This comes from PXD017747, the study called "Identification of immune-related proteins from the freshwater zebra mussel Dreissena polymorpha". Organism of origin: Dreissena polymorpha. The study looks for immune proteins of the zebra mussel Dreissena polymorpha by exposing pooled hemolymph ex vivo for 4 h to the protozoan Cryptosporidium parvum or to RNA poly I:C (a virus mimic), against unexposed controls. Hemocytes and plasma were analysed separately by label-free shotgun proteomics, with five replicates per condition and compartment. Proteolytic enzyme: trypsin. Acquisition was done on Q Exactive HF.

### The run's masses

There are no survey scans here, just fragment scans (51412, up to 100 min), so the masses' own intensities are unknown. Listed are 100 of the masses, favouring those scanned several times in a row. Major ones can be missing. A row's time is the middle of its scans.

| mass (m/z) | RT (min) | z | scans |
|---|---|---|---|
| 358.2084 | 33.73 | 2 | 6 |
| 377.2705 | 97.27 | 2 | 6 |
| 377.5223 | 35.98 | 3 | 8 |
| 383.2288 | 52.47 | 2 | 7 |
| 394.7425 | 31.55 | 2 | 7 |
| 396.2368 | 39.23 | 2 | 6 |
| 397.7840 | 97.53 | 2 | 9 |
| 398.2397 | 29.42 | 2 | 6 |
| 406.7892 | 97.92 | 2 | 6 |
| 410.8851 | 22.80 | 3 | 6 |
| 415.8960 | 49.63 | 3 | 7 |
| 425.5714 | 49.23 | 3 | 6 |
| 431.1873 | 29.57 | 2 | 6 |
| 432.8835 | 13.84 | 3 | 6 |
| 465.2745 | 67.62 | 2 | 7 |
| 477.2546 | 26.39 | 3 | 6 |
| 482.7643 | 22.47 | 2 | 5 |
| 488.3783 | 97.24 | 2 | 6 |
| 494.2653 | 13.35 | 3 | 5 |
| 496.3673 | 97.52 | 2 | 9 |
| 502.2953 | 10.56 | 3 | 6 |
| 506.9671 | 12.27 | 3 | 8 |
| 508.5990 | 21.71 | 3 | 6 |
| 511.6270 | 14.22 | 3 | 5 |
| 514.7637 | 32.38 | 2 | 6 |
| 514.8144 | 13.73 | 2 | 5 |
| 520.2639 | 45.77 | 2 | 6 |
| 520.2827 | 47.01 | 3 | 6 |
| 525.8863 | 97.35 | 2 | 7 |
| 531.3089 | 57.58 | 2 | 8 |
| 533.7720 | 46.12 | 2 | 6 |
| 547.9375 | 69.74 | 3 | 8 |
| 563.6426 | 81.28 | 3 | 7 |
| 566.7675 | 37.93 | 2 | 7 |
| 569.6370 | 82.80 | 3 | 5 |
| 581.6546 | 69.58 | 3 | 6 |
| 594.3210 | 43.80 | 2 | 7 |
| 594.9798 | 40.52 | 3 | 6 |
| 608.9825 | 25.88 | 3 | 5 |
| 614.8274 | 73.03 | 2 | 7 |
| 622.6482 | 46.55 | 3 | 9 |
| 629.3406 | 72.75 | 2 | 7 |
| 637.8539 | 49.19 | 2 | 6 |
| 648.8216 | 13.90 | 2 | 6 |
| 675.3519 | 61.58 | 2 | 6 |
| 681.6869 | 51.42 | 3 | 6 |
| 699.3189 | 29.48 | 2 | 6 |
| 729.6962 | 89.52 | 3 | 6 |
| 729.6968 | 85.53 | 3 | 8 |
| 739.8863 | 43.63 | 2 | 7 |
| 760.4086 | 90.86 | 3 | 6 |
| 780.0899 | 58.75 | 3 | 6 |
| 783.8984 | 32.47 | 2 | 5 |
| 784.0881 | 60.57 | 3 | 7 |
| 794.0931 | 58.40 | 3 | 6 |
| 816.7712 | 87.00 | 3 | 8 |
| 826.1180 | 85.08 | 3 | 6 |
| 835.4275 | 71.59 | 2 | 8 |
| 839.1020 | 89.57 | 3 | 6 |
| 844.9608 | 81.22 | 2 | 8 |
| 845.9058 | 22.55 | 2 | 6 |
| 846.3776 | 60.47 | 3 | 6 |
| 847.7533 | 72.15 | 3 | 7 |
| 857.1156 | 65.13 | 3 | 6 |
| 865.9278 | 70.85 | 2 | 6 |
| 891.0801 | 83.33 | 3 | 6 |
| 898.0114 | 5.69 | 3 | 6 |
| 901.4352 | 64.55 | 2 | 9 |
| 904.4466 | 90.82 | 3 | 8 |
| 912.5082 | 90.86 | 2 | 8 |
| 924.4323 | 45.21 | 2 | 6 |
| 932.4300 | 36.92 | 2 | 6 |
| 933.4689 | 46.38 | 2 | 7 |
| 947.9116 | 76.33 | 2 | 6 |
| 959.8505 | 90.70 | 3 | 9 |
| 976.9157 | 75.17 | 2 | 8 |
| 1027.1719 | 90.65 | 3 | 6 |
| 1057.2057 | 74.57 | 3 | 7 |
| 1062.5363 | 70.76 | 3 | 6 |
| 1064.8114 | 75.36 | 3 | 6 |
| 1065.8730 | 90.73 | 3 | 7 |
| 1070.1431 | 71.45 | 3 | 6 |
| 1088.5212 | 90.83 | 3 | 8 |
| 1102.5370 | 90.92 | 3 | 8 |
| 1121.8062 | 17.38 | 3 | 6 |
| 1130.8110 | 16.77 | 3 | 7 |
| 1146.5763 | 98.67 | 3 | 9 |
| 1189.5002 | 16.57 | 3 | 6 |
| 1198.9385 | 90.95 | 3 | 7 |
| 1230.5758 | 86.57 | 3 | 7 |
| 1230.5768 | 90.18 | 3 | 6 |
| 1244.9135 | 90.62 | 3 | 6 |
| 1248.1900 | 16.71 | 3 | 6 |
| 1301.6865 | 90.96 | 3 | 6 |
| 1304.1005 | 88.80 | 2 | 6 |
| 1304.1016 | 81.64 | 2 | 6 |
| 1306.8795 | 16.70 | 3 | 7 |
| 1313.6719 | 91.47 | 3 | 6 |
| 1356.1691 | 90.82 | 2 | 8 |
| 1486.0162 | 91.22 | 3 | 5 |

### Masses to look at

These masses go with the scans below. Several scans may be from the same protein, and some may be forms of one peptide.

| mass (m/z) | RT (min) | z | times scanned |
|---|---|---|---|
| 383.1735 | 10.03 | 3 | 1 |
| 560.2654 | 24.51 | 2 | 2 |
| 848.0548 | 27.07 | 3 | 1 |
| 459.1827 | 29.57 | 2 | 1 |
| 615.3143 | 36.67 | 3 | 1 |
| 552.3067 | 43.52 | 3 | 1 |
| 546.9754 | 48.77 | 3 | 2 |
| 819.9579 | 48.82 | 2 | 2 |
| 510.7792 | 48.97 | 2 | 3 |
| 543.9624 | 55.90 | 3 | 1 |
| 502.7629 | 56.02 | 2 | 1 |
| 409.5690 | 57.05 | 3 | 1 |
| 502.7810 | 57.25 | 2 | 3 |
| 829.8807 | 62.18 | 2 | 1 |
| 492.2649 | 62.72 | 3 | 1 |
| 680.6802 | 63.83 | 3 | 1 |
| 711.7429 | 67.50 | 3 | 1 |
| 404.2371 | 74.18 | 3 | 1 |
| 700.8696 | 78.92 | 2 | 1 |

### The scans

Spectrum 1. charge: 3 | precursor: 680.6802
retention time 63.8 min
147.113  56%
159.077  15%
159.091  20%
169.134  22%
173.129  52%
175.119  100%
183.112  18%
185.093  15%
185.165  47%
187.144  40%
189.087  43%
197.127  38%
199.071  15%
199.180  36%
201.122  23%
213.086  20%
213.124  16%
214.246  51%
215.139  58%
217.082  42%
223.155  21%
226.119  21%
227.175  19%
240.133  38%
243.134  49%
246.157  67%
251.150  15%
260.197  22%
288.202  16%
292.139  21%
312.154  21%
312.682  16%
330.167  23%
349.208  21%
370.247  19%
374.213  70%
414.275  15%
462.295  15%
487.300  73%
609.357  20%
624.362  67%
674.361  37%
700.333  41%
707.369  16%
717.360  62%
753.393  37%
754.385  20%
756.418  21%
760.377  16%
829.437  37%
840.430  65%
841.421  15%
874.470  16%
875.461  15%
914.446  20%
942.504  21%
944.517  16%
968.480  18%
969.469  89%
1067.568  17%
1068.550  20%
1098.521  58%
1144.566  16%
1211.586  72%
Ions assigned:
y1 175.119
b3-H2O++ 185.093
b2-H2O 240.133
int(IDT-H2O) 312.154
y5++ 312.682
int(IDT) 330.167
y3 374.213
y4 487.300
y5 624.362
b12-NH3++ 700.333
y6 753.393
b7 829.437
y7 840.430
b8 942.504
y8 969.469
y9 1098.521
y10 1211.586
Top candidate: KEEIDTLLEESEHIAQR
Match confidence: confident
Source protein: dynamin GTPase (DPMN_129949, A0A9D4H239)

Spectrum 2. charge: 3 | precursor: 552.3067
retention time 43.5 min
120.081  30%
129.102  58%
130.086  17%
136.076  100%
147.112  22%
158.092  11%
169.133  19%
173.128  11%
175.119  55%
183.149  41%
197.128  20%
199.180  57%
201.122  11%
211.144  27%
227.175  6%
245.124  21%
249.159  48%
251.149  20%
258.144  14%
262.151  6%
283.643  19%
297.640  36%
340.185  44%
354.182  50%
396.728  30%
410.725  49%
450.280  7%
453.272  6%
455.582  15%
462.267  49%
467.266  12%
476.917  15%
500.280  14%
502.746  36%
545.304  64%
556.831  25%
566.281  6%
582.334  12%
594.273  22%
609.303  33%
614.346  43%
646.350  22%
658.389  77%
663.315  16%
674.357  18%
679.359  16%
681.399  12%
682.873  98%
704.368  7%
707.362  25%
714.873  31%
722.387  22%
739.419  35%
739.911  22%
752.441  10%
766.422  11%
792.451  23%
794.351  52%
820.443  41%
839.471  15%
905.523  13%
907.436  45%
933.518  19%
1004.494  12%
Ions assigned:
y1-NH3 158.092
y1 175.119
a2 199.180
b2 227.175
y2-NH3 245.124
y2 262.151
b7++ 410.725
y4 462.267
b8++ 467.266
y12+++ 476.917
y5-CH4SO 545.304
y5 609.303
y11-CH4SO++ 614.346
y11++ 646.350
y6-CH4SO 658.389
y12-CH4SO++ 682.873
y12++ 714.873
y6 722.387
a7 792.451
b7 820.443
b8 933.518
Top candidate: ILHDRNAILM(ox)SLSR
Match confidence: confident
Source protein: Uncharacterized protein (DPMN_171593, A0A9D4E1G3)

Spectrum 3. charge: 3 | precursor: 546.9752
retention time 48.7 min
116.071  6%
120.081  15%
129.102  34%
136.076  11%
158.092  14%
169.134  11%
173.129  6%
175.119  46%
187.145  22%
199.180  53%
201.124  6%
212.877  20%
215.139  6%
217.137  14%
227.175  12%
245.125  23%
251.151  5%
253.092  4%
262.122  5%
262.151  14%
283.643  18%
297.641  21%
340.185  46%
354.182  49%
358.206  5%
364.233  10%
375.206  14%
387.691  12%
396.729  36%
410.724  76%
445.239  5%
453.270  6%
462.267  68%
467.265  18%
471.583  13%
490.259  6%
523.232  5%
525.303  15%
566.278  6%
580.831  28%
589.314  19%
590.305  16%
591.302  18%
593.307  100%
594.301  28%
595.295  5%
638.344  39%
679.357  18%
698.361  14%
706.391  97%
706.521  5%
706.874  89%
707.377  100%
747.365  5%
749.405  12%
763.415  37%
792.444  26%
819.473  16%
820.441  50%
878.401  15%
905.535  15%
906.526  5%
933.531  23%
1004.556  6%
Relative to scan 2, this peptide measures about 15.99 Da lighter. Shared peaks include that scan's b2, b7, b7++, b8, b8++, y1, y2 and y4. Shifted by that mass, divided by the ion's charge: that scan's y5 to 593.307, y6 to 706.391, y11++ to 638.344, y12++ to 706.874, y12+++ to 471.583.
Ions assigned:
y1-NH3 158.092
int(SL-CO) 173.129
y1 175.119
a2 199.180
int(SL) 201.124
b2 227.175
y2-NH3 245.125
int(LH) 251.151
int(HD) 253.092
y2 262.151
y3-NH3 358.206
b3 364.233
b6++ 375.206
b7++ 410.724
y4-NH3 445.239
y4 462.267
b8++ 467.265
y12+++ 471.583
int(HDRN) 523.232
y10++ 580.831
y5 593.307
y11++ 638.344
y12-NH3++ 698.361
y6 706.391
y12++ 706.874
y12++ M+1 707.377
b6 749.405
y13++ 763.415
a7 792.444
y7 819.473
b7 820.441
a8 905.535
b8 933.531
y9 1004.556
Top candidate: ILHDRNAILMSLSR
Match confidence: confident
Source protein: Uncharacterized protein (DPMN_171593, A0A9D4E1G3)

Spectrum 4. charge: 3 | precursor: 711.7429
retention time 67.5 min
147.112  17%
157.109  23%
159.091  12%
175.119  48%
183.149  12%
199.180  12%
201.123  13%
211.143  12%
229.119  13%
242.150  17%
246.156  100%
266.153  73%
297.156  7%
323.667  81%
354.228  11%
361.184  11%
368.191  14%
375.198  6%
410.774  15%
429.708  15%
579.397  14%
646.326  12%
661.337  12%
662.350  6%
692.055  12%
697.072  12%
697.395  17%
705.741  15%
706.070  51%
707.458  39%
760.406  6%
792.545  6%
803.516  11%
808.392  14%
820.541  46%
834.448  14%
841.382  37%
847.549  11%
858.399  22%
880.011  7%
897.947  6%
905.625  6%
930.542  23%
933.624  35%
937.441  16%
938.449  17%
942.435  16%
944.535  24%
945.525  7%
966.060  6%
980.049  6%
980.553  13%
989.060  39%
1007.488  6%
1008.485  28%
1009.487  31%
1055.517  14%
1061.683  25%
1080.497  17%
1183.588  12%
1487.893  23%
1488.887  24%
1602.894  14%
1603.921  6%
Ions assigned:
y1-H2O 157.109
y1 175.119
int(PL-CO) 183.149
int(PL) 211.143
int(LQ) 242.150
y2 246.156
y4++ 266.153
y5++ 323.667
b6++ 354.228
y3 375.198
b7++ 410.774
y7++ 429.708
b5 579.397
y5 646.326
prec-H2O+++ 705.741
prec-NH3+++ 706.070
b6 707.458
a7 792.545
b7-NH3 803.516
b7 820.541
y7-NH3 841.382
y7 858.399
b15++ 880.011
a8 905.625
b8 933.624
y8-NH3 942.435
b16++ 944.535
b17++ 980.049
y17-NH3++ 980.553
y17++ 989.060
y9-NH3 1055.517
b9 1061.683
b13 1487.893
b13 M+1 1488.887
Top candidate: RPLVLQLIQITPDDREAR
Match confidence: confident
Source protein: dynamin GTPase (DPMN_129949, A0A9D4H239)

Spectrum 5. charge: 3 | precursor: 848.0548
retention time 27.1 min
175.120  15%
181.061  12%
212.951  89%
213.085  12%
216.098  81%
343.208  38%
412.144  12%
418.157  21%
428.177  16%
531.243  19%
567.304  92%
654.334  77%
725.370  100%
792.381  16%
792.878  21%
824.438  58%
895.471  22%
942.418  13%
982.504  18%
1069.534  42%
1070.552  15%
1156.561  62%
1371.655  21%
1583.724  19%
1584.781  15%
Ions assigned:
y1 175.120
int(PD) 213.085
b2 216.098
b4 418.157
int(PDSQ) 428.177
b5 531.243
y5 567.304
y6 654.334
y7 725.370
y16++ 792.381
y16++ M+1 792.878
y8 824.438
y9 895.471
y20++ 942.418
y10 982.504
y11 1069.534
y12 1156.561
y14 1371.655
y16 1583.724
Top candidate: SQSDLQGGGEPDSQSSSAVASPAHSR
Match confidence: confident
Source protein: dynamin GTPase (DPMN_129949, A0A9D4H239)

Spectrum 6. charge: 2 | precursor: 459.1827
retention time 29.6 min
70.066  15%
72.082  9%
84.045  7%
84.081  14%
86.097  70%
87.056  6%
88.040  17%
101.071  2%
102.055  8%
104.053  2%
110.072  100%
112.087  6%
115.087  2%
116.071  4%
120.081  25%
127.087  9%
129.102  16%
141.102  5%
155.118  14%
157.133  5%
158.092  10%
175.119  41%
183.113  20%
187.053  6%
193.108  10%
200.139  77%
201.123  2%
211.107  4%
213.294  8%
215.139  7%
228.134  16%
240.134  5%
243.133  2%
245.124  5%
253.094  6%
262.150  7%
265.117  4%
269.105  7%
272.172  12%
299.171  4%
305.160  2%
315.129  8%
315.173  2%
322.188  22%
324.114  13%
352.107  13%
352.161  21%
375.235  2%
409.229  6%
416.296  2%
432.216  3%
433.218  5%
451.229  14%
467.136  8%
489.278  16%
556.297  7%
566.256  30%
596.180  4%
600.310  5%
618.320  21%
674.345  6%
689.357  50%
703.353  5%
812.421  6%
Ions assigned:
E-H2O immonium 84.045
D immonium 88.040
E immonium 102.055
H immonium 110.072
R-NH3 immonium 112.087
F immonium 120.081
y1-NH3 158.092
y1 175.119
a2 187.053
y2-NH3 305.160
y2 322.188
a3 324.114
b3 352.107
y5++ 352.161
y3-H2O 433.218
y3 451.229
b4 467.136
y4 566.256
b5 596.180
Top candidate: C(pyrocam)AHDEFR
Match confidence: likely
Source protein: Uncharacterized protein (DPMN_171593, A0A9D4E1G3), if the peptide is right

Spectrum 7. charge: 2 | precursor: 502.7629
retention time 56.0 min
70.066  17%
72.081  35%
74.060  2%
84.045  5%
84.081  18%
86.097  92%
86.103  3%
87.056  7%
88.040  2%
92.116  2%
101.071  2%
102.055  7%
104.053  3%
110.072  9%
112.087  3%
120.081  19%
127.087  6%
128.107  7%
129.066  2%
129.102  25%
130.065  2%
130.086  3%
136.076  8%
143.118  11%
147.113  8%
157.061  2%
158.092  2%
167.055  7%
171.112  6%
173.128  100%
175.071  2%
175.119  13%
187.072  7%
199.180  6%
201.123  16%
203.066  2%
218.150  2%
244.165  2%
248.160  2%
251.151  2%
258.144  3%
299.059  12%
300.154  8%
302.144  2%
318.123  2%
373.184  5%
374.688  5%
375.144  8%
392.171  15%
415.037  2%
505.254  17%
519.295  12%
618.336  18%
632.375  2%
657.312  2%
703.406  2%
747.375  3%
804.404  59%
Ions assigned:
E-H2O immonium 84.045
L/I immonium 86.097
E immonium 102.055
R-NH3 immonium 112.087
int(IG-CO) 143.118
y1-NH3 158.092
int(IG) 171.112
a2 173.128
y1 175.119
int(GE) 187.072
b2 201.123
b3 258.144
int(IGE) 300.154
y2-NH3 318.123
y3-NH3 375.144
y3 392.171
y4 505.254
y5 618.336
y6 747.375
y7 804.404
Top candidate: SIGELLGC(cam)R
Match confidence: confident
Source protein: Peptidase metallopeptidase domain-containing protein (DPMN_011036, A0A9D4RZL8)

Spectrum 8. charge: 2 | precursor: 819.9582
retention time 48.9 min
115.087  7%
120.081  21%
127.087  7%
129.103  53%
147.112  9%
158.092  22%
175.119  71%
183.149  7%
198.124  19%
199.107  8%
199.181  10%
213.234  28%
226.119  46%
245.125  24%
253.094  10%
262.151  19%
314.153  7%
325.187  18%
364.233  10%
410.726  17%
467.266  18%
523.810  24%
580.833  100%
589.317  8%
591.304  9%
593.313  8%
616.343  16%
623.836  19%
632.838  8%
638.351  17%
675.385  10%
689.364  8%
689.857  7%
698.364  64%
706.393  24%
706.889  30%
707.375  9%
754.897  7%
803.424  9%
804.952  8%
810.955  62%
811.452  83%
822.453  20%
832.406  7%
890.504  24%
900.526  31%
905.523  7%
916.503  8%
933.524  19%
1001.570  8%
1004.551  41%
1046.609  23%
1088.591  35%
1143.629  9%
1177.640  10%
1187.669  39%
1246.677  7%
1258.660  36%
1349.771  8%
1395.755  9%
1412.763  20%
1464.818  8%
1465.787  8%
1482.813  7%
Same neutral mass as scan 3, in a different charge state and at about the same time. Shared peaks include that scan's y1, y2, y5, y6, y9, y10++, y11++ and y12++.
Ions assigned:
y1-NH3 158.092
y1 175.119
a2 199.181
y2-NH3 245.125
int(HD) 253.094
y2 262.151
b3 364.233
b7++ 410.726
b8++ 467.266
b9++ 523.810
y10++ 580.833
y5 593.313
b11-H2O++ 623.836
b11++ 632.838
y11++ 638.351
y6-NH3 689.364
y12-NH3++ 698.364
y6 706.393
y12++ 706.889
y13-NH3++ 754.897
b7-NH3 803.424
prec-H2O++ 810.955
prec-NH3++ 811.452
y8 890.504
b8-NH3 916.503
b8 933.524
y9 1004.551
b9 1046.609
y10-NH3 1143.629
b10 1177.640
b11-H2O 1246.677
y11-NH3 1258.660
y12 1412.763
b13 1464.818
Top candidate: ILHDRNAILMSLSR
Match confidence: confident
Source protein: Uncharacterized protein (DPMN_171593, A0A9D4E1G3)

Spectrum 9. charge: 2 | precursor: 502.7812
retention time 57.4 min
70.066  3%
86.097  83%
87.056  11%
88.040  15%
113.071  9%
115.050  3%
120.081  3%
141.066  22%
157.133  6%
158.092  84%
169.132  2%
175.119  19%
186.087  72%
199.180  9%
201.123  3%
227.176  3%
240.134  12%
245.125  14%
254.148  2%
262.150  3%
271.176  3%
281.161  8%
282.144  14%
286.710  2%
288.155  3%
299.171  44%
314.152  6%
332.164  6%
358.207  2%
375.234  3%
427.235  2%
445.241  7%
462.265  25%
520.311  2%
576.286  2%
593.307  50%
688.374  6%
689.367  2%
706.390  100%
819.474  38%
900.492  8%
Relative to scan 8, this peptide measures about 634.35 Da lighter. Shared peaks include that scan's y1, y2, y5 and y6. Moved by the same mass: scan 8's b8 to 299.171 (b3 here).
Ions assigned:
L/I immonium 86.097
a1 87.056
a2 158.092
y1 175.119
b2 186.087
int(IL-CO) 199.180
int(SL) 201.123
int(IL) 227.176
y2-NH3 245.125
y2 262.150
a3 271.176
b3-H2O 281.161
b3-NH3 282.144
int(SLS) 288.155
b3 299.171
int(LMS-H2O) 314.152
int(LMS) 332.164
y3-NH3 358.207
y3 375.234
y4-NH3 445.241
y4 462.265
y5 593.307
y6-H2O 688.374
y6-NH3 689.367
y6 706.390
y7 819.474
Top candidate: NAILMSLSR
Match confidence: confident
Source protein: Uncharacterized protein (DPMN_171593, A0A9D4E1G3)

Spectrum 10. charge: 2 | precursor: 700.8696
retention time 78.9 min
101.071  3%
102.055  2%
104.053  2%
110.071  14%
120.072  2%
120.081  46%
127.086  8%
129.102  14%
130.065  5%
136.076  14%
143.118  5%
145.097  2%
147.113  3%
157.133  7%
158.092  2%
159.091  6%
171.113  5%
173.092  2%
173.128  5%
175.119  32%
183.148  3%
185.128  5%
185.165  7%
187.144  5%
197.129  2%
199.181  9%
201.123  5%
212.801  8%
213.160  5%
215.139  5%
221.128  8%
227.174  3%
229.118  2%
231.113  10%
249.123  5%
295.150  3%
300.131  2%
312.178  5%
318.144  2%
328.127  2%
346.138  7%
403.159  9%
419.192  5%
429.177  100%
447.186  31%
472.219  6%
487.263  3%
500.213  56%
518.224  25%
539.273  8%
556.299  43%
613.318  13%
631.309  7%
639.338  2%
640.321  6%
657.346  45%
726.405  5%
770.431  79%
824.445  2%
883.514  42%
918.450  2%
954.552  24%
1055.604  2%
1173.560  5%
Ions assigned:
Q immonium 101.071
H immonium 110.071
F immonium 120.081
int(TA-CO) 145.097
int(AI-CO) 157.133
y1-NH3 158.092
int(TA) 173.092
y1 175.119
int(AI) 185.128
int(IT-CO) 187.144
int(IT-H2O) 197.129
int(II-CO) 199.181
int(IT) 215.139
int(FT-CO) 221.128
int(II) 227.174
int(FT-H2O) 231.113
int(FT) 249.123
y2-NH3 295.150
y2 312.178
a3 318.144
b3-H2O 328.127
b3 346.138
a4 419.192
b4-H2O 429.177
b4 447.186
b5-H2O 500.213
b5 518.224
y4-NH3 539.273
y4 556.299
b6 631.309
y5-H2O 639.338
y5-NH3 640.321
y5 657.346
y6 770.431
y7 883.514
y8 954.552
y9 1055.604
Top candidate: (pyro)-QSFTAIITPFHR
Match confidence: confident
Source protein: Uncharacterized protein (DPMN_171593, A0A9D4E1G3)

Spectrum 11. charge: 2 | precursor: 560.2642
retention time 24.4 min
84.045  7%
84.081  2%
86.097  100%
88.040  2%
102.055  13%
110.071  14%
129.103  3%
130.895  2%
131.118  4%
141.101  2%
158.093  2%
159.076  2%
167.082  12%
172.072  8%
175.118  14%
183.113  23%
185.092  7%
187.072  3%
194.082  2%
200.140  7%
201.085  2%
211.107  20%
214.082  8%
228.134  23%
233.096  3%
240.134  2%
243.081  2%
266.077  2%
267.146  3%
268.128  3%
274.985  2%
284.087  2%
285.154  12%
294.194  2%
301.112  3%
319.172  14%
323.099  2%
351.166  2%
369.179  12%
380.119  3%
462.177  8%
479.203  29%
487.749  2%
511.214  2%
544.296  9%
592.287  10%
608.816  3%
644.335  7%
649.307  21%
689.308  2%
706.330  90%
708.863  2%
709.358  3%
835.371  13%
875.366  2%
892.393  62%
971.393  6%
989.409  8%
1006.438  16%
Ions assigned:
E-H2O immonium 84.045
L/I immonium 86.097
E immonium 102.055
y1-NH3 158.093
int(GE-CO) 159.076
int(NG) 172.072
y1 175.118
int(GE) 187.072
a2 200.140
b2-NH3 211.107
b2 228.134
b3-H2O 267.146
b3-NH3 268.128
b3 285.154
int(NGE) 301.112
y3 319.172
y4-NH3 462.177
y4 479.203
b6-NH3 511.214
y5 592.287
y6 649.307
y7-NH3 689.308
y7 706.330
y8 835.371
y9-NH3 875.366
y9 892.393
y10-NH3 989.409
y10 1006.438
Top candidate: LNGEGGLC(cam)GSR
Match confidence: confident
Source protein: Uncharacterized protein (DPMN_171593, A0A9D4E1G3)

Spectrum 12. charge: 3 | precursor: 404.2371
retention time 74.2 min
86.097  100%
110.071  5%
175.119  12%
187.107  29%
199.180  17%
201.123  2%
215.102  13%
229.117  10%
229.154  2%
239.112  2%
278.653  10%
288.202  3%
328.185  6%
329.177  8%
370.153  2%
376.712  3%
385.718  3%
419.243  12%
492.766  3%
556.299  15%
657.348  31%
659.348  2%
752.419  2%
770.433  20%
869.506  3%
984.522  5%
Ions assigned:
L/I immonium 86.097
H immonium 110.071
y1 175.119
int(DV-CO) 187.107
a2 199.180
int(LD-CO) 201.123
int(DV) 215.102
int(LD) 229.117
int(TH) 239.112
y4++ 278.653
y2 288.202
int(LDV) 328.185
y5++ 329.177
int(THM) 370.153
y6-H2O++ 376.712
y6++ 385.718
y3 419.243
y8++ 492.766
y4 556.299
y5 657.348
y6-H2O 752.419
y6 770.433
y7 869.506
y8 984.522
Top candidate: ILDVLTHMLR
Match confidence: confident
Source protein: dynamin GTPase (DPMN_129949, A0A9D4H239)

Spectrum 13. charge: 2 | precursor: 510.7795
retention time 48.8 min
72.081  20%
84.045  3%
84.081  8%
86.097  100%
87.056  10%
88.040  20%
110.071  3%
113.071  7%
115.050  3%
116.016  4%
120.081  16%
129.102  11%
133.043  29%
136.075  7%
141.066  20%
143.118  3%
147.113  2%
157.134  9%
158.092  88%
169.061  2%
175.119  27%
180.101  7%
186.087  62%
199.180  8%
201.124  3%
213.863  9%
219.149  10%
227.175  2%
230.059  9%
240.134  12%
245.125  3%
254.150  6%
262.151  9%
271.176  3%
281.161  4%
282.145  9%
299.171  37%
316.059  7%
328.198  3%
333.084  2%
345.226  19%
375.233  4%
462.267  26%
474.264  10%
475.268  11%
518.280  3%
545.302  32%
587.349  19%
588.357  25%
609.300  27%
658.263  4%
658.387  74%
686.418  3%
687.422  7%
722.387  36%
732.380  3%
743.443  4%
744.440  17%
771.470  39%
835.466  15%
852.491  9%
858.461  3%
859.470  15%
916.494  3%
Compared with scan 9, this peptide measures about 16.00 Da heavier. Shared peaks include scan 9's b2, b3, y1, y2, y3 and y4. Moved by the same mass: that scan's y5 to 609.300, y6 to 722.387, y7 to 835.466.
Ions assigned:
L/I immonium 86.097
a1 87.056
a2 158.092
b2-NH3 169.061
y1 175.119
b2 186.087
int(IL-CO) 199.180
int(SL) 201.124
int(IL) 227.175
y2-NH3 245.125
y2 262.151
a3 271.176
b3-H2O 281.161
b3-NH3 282.145
b3 299.171
y3 375.233
y4 462.267
y5-CH4SO 545.302
y5 609.300
y6-CH4SO 658.387
y6 722.387
y7-CH4SO 771.470
y7 835.466
Top candidate: NAILM(ox)SLSR
Match confidence: confident
Source protein: Uncharacterized protein (DPMN_171593, A0A9D4E1G3)

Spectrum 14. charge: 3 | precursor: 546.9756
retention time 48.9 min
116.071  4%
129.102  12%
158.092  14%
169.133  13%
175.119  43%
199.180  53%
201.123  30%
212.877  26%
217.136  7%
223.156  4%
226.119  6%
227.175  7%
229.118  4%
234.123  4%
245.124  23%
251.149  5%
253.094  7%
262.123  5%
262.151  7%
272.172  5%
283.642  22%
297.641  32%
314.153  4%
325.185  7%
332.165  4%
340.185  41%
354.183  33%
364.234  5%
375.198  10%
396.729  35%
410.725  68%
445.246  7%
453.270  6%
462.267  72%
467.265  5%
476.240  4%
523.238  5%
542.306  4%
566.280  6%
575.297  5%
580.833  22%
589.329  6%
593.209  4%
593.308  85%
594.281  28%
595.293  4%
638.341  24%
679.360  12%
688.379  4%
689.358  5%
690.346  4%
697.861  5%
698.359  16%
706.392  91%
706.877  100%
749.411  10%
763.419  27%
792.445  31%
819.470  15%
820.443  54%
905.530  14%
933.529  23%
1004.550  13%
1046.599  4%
Same precursor as scan 3 and at about the same time. Shared peaks include that scan's y5, y6, y7, y9, y10++, y11++, y12++ and y13++.
Ions assigned:
y1-NH3 158.092
y1 175.119
a2 199.180
int(SL) 201.123
int(LH-CO) 223.156
b2 227.175
y2-NH3 245.124
int(LH) 251.149
int(HD) 253.094
y2 262.151
int(LMS-H2O) 314.153
int(LMS) 332.165
b3 364.234
b7++ 410.725
y4-NH3 445.246
y4 462.267
b8++ 467.265
int(HDRN) 523.238
y5-H2O 575.297
y10++ 580.833
b10++ 589.329
y5 593.308
y11++ 638.341
y6-H2O 688.379
y6-NH3 689.358
y12-NH3++ 698.359
y6 706.392
y12++ 706.877
b6 749.411
y13++ 763.419
a7 792.445
y7 819.470
b7 820.443
a8 905.530
b8 933.529
y9 1004.550
b9 1046.599
Top candidate: ILHDRNAILMSLSR
Match confidence: confident
Source protein: Uncharacterized protein (DPMN_171593, A0A9D4E1G3)

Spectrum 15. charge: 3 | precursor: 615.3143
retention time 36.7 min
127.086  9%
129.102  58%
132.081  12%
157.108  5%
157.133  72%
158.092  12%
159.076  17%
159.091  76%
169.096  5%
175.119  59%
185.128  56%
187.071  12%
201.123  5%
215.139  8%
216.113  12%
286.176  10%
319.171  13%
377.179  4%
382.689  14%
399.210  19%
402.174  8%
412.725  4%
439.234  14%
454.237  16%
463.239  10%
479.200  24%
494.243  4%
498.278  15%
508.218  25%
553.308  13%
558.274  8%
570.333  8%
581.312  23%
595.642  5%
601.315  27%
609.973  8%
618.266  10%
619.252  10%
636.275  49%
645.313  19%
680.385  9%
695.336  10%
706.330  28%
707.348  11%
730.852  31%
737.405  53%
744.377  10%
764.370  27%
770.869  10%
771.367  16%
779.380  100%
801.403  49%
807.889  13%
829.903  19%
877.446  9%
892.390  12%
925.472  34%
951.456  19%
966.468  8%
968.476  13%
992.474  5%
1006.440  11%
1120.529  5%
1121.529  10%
Ions assigned:
y1-H2O 157.108
a2 157.133
y1-NH3 158.092
y1 175.119
b2 185.128
b3 286.176
y3 319.171
y4 479.200
int(NRLN) 498.278
y13++ 695.336
y7 706.330
y14++ 730.852
y15-NH3++ 770.869
y15-NH3++ M+1 771.367
y15++ 779.380
y16++ 829.903
y17-H2O++ 877.446
y9 892.390
y10 1006.440
Top candidate: ALTPANRLNGEGGLC(cam)GSR selected as M+1
Match confidence: confident
Source protein: Uncharacterized protein (DPMN_171593, A0A9D4E1G3)

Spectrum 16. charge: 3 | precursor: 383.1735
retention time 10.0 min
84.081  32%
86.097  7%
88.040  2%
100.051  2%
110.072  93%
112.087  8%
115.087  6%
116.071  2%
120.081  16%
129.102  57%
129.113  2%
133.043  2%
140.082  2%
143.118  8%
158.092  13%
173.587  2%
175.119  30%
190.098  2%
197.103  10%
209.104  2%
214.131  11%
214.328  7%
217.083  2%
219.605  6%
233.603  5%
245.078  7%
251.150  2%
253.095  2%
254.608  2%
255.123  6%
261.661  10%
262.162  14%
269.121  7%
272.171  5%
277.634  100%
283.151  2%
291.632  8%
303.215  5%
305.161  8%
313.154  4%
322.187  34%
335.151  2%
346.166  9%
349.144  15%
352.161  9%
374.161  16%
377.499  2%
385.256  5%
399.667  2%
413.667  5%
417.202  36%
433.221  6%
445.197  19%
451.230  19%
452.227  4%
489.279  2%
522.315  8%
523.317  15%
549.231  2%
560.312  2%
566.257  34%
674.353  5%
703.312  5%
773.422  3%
Ions assigned:
D immonium 88.040
H immonium 110.072
R-NH3 immonium 112.087
F immonium 120.081
R immonium 129.113
C(cam) immonium 133.043
y1-NH3 158.092
y1 175.119
b2-NH3 197.103
int(AH) 209.104
b2 214.131
int(DE-CO) 217.083
int(DE) 245.078
int(HD) 253.095
b5++ 291.632
y2-NH3 305.161
y2 322.187
a3 346.166
b6++ 349.144
y5++ 352.161
b3 374.161
prec-NH3+++ 377.499
b7++ 413.667
a4 417.202
y3-H2O 433.221
b4 445.197
y3 451.230
y4-NH3 549.231
y4 566.257
y5 703.312
Top candidate: GRC(cam)AHDEFR
Match confidence: confident
Source protein: Uncharacterized protein (DPMN_171593, A0A9D4E1G3)

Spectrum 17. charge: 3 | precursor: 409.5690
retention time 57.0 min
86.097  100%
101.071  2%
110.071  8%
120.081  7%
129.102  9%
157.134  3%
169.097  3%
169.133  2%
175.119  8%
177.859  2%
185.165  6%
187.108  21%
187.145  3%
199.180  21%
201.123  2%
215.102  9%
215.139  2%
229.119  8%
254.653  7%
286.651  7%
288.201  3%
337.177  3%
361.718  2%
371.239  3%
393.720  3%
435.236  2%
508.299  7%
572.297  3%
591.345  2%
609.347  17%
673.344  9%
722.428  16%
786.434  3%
Compared with scan 12, this peptide measures about 16.00 Da heavier. Recurring here: that scan's y1 and y2. Shifted by that mass, divided by the ion's charge: scan 12's y3 to 435.236, y4 to 572.297, y4++ to 286.651, y5 to 673.344, y5++ to 337.177.
Ions assigned:
L/I immonium 86.097
H immonium 110.071
y1 175.119
int(DV-CO) 187.108
int(LT-CO) 187.145
a2 199.180
int(LD-CO) 201.123
int(DV) 215.102
int(LT) 215.139
int(LD) 229.119
y4-CH4SO++ 254.653
y4++ 286.651
y2 288.201
y5++ 337.177
y6-CH4SO++ 361.718
y3-CH4SO 371.239
y6++ 393.720
y3 435.236
y4-CH4SO 508.299
y4 572.297
y5-CH4SO 609.347
y5 673.344
y6-CH4SO 722.428
y6 786.434
Top candidate: ILDVLTHM(ox)LR
Match confidence: confident
Source protein: dynamin GTPase (DPMN_129949, A0A9D4H239)

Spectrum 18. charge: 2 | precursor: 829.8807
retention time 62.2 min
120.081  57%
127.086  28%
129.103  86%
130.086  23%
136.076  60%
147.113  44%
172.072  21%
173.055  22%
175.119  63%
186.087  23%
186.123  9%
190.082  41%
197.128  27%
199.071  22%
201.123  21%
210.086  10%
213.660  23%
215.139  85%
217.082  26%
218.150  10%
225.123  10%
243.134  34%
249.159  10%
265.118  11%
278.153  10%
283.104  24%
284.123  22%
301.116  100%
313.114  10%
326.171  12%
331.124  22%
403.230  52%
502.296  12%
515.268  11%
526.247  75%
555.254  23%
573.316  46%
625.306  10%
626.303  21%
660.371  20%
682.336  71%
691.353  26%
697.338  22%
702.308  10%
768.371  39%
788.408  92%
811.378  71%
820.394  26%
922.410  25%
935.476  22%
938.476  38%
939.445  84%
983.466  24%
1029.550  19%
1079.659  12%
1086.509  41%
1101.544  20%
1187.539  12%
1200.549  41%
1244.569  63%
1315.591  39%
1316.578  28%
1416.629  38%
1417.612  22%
Ions assigned:
F immonium 120.081
Y immonium 136.076
y1 175.119
a2 215.139
b2-H2O 225.123
b2 243.134
int(TDN-H2O) 313.114
b3-H2O 326.171
int(TDN) 331.124
y4 526.247
y5 625.306
y6 682.336
b6-H2O 702.308
y7 811.378
y8-NH3 922.410
y8 939.445
y9 1086.509
y10 1200.549
y11 1315.591
y12 1416.629
Top candidate: ELTDNFQEGVGYMR
Match confidence: confident
Source protein: Uncharacterized protein (DPMN_024902, A0A9D4LQM6)

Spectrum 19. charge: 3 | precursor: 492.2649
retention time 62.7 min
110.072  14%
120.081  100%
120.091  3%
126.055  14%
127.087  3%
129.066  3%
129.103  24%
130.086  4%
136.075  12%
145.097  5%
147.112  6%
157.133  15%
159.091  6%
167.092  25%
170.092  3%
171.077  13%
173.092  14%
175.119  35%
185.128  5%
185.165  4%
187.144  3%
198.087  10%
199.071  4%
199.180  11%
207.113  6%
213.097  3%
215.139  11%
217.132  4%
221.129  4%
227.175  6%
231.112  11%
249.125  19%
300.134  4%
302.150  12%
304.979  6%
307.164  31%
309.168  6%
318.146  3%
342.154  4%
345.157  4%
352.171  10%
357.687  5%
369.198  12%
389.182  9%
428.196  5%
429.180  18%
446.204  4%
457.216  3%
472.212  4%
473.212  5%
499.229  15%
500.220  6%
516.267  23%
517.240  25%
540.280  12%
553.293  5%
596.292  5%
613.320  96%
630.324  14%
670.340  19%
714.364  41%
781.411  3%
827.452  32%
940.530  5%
Ions assigned:
H immonium 110.072
F immonium 120.081
int(TA-CO) 145.097
int(AI-CO) 157.133
int(TA) 173.092
y1 175.119
int(AI) 185.128
int(IT-CO) 187.144
b2-H2O 198.087
b2-NH3 199.071
int(II-CO) 199.180
int(IT) 215.139
int(II) 227.175
y4++ 307.164
int(FH(cam)) 342.154
b3-H2O 345.157
y2-NH3 352.171
y5++ 357.687
y2 369.198
b4-H2O 446.204
y3 516.267
b5-H2O 517.240
y4-NH3 596.292
y4 613.320
b6-H2O 630.324
y5 714.364
y6 827.452
y7 940.530
Top candidate: QSFTAIITPFH(cam)R
Match confidence: probable
Source protein: Uncharacterized protein (DPMN_171593, A0A9D4E1G3)

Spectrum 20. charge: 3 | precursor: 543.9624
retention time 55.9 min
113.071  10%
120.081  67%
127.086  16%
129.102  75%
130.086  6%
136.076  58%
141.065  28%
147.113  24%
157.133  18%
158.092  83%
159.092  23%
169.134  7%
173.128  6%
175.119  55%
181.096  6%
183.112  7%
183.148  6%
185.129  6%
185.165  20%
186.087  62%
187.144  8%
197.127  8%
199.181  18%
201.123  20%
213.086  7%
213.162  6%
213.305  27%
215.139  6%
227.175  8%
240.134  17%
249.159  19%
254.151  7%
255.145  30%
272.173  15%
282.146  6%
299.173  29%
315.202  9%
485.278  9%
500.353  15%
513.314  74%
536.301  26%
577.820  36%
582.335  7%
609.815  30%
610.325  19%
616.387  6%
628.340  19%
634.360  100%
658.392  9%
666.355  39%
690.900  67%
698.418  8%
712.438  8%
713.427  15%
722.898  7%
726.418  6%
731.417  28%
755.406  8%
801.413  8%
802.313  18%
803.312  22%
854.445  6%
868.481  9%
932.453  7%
Compared with scan 13, this peptide measures about 609.32 Da heavier. Shared peaks include scan 13's b2, b3 and y1.
Ions assigned:
a2 158.092
y1 175.119
b2 186.087
y2-NH3 255.145
y2 272.173
b3-NH3 282.146
b3 299.173
y5 513.314
y10++ 536.301
y11-CH4SO++ 577.820
y11++ 609.815
y6 628.340
y12-CH4SO++ 634.360
y12++ 666.355
y13-CH4SO++ 690.900
y13++ 722.898
y8-NH3 854.445
Top candidate: NAILM(ox)SLSRN(deam)GLAPR
Match confidence: confident
Source protein: Uncharacterized protein (DPMN_171593, A0A9D4E1G3)

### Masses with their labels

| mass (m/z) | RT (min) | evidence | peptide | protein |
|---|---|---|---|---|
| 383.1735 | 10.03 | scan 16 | GRC(cam)AHDEFR | Uncharacterized protein (A0A9D4E1G3) |
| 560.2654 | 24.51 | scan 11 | LNGEGGLC(cam)GSR | Uncharacterized protein (A0A9D4E1G3) |
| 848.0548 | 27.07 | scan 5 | SQSDLQGGGEPDSQSSSAVASPAHSR | dynamin GTPase (A0A9D4H239) |
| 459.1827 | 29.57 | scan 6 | C(pyrocam)AHDEFR (uncertain) | Uncharacterized protein (A0A9D4E1G3), if the peptide is right |
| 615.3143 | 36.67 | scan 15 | ALTPANRLNGEGGLC(cam)GSR selected as M+1 | Uncharacterized protein (A0A9D4E1G3) |
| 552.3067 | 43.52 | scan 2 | ILHDRNAILM(ox)SLSR | Uncharacterized protein (A0A9D4E1G3) |
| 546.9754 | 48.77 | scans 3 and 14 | ILHDRNAILMSLSR | Uncharacterized protein (A0A9D4E1G3) |
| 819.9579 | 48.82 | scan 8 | ILHDRNAILMSLSR | Uncharacterized protein (A0A9D4E1G3) |
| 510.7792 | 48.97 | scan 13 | NAILM(ox)SLSR | Uncharacterized protein (A0A9D4E1G3) |
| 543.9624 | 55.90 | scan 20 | NAILM(ox)SLSRN(deam)GLAPR | Uncharacterized protein (A0A9D4E1G3) |
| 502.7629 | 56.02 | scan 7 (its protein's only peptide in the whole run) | SIGELLGC(cam)R | Peptidase metallopeptidase domain-containing protein (A0A9D4RZL8) (rests on one peptide) |
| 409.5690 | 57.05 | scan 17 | ILDVLTHM(ox)LR | dynamin GTPase (A0A9D4H239) |
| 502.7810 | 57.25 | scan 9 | NAILMSLSR | Uncharacterized protein (A0A9D4E1G3) |
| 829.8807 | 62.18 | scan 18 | ELTDNFQEGVGYMR | Uncharacterized protein (A0A9D4LQM6) |
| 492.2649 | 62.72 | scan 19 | QSFTAIITPFH(cam)R | Uncharacterized protein (A0A9D4E1G3) |
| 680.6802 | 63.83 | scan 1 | KEEIDTLLEESEHIAQR | dynamin GTPase (A0A9D4H239) |
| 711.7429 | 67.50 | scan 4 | RPLVLQLIQITPDDREAR | dynamin GTPase (A0A9D4H239) |
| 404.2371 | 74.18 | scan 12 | ILDVLTHMLR | dynamin GTPase (A0A9D4H239) |
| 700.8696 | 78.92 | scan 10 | (pyro)-QSFTAIITPFHR | Uncharacterized protein (A0A9D4E1G3) |

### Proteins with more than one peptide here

- Scans 1, 4, 5, 12 and 17: 4 peptides of dynamin GTPase (DPMN_129949, A0A9D4H239). These scans cover residues 61-78, 463-472, 570-595 and 670-686 of its 713 residues.
- Scans 2, 3, 8, 9, 10, 11, 13, 14, 15, 16, 19 and 20: 7 peptides of Uncharacterized protein (DPMN_171593, A0A9D4E1G3). These scans cover residues 82-101, 148-165 and 192-212 of its 280 residues. Scan 6 may belong here too.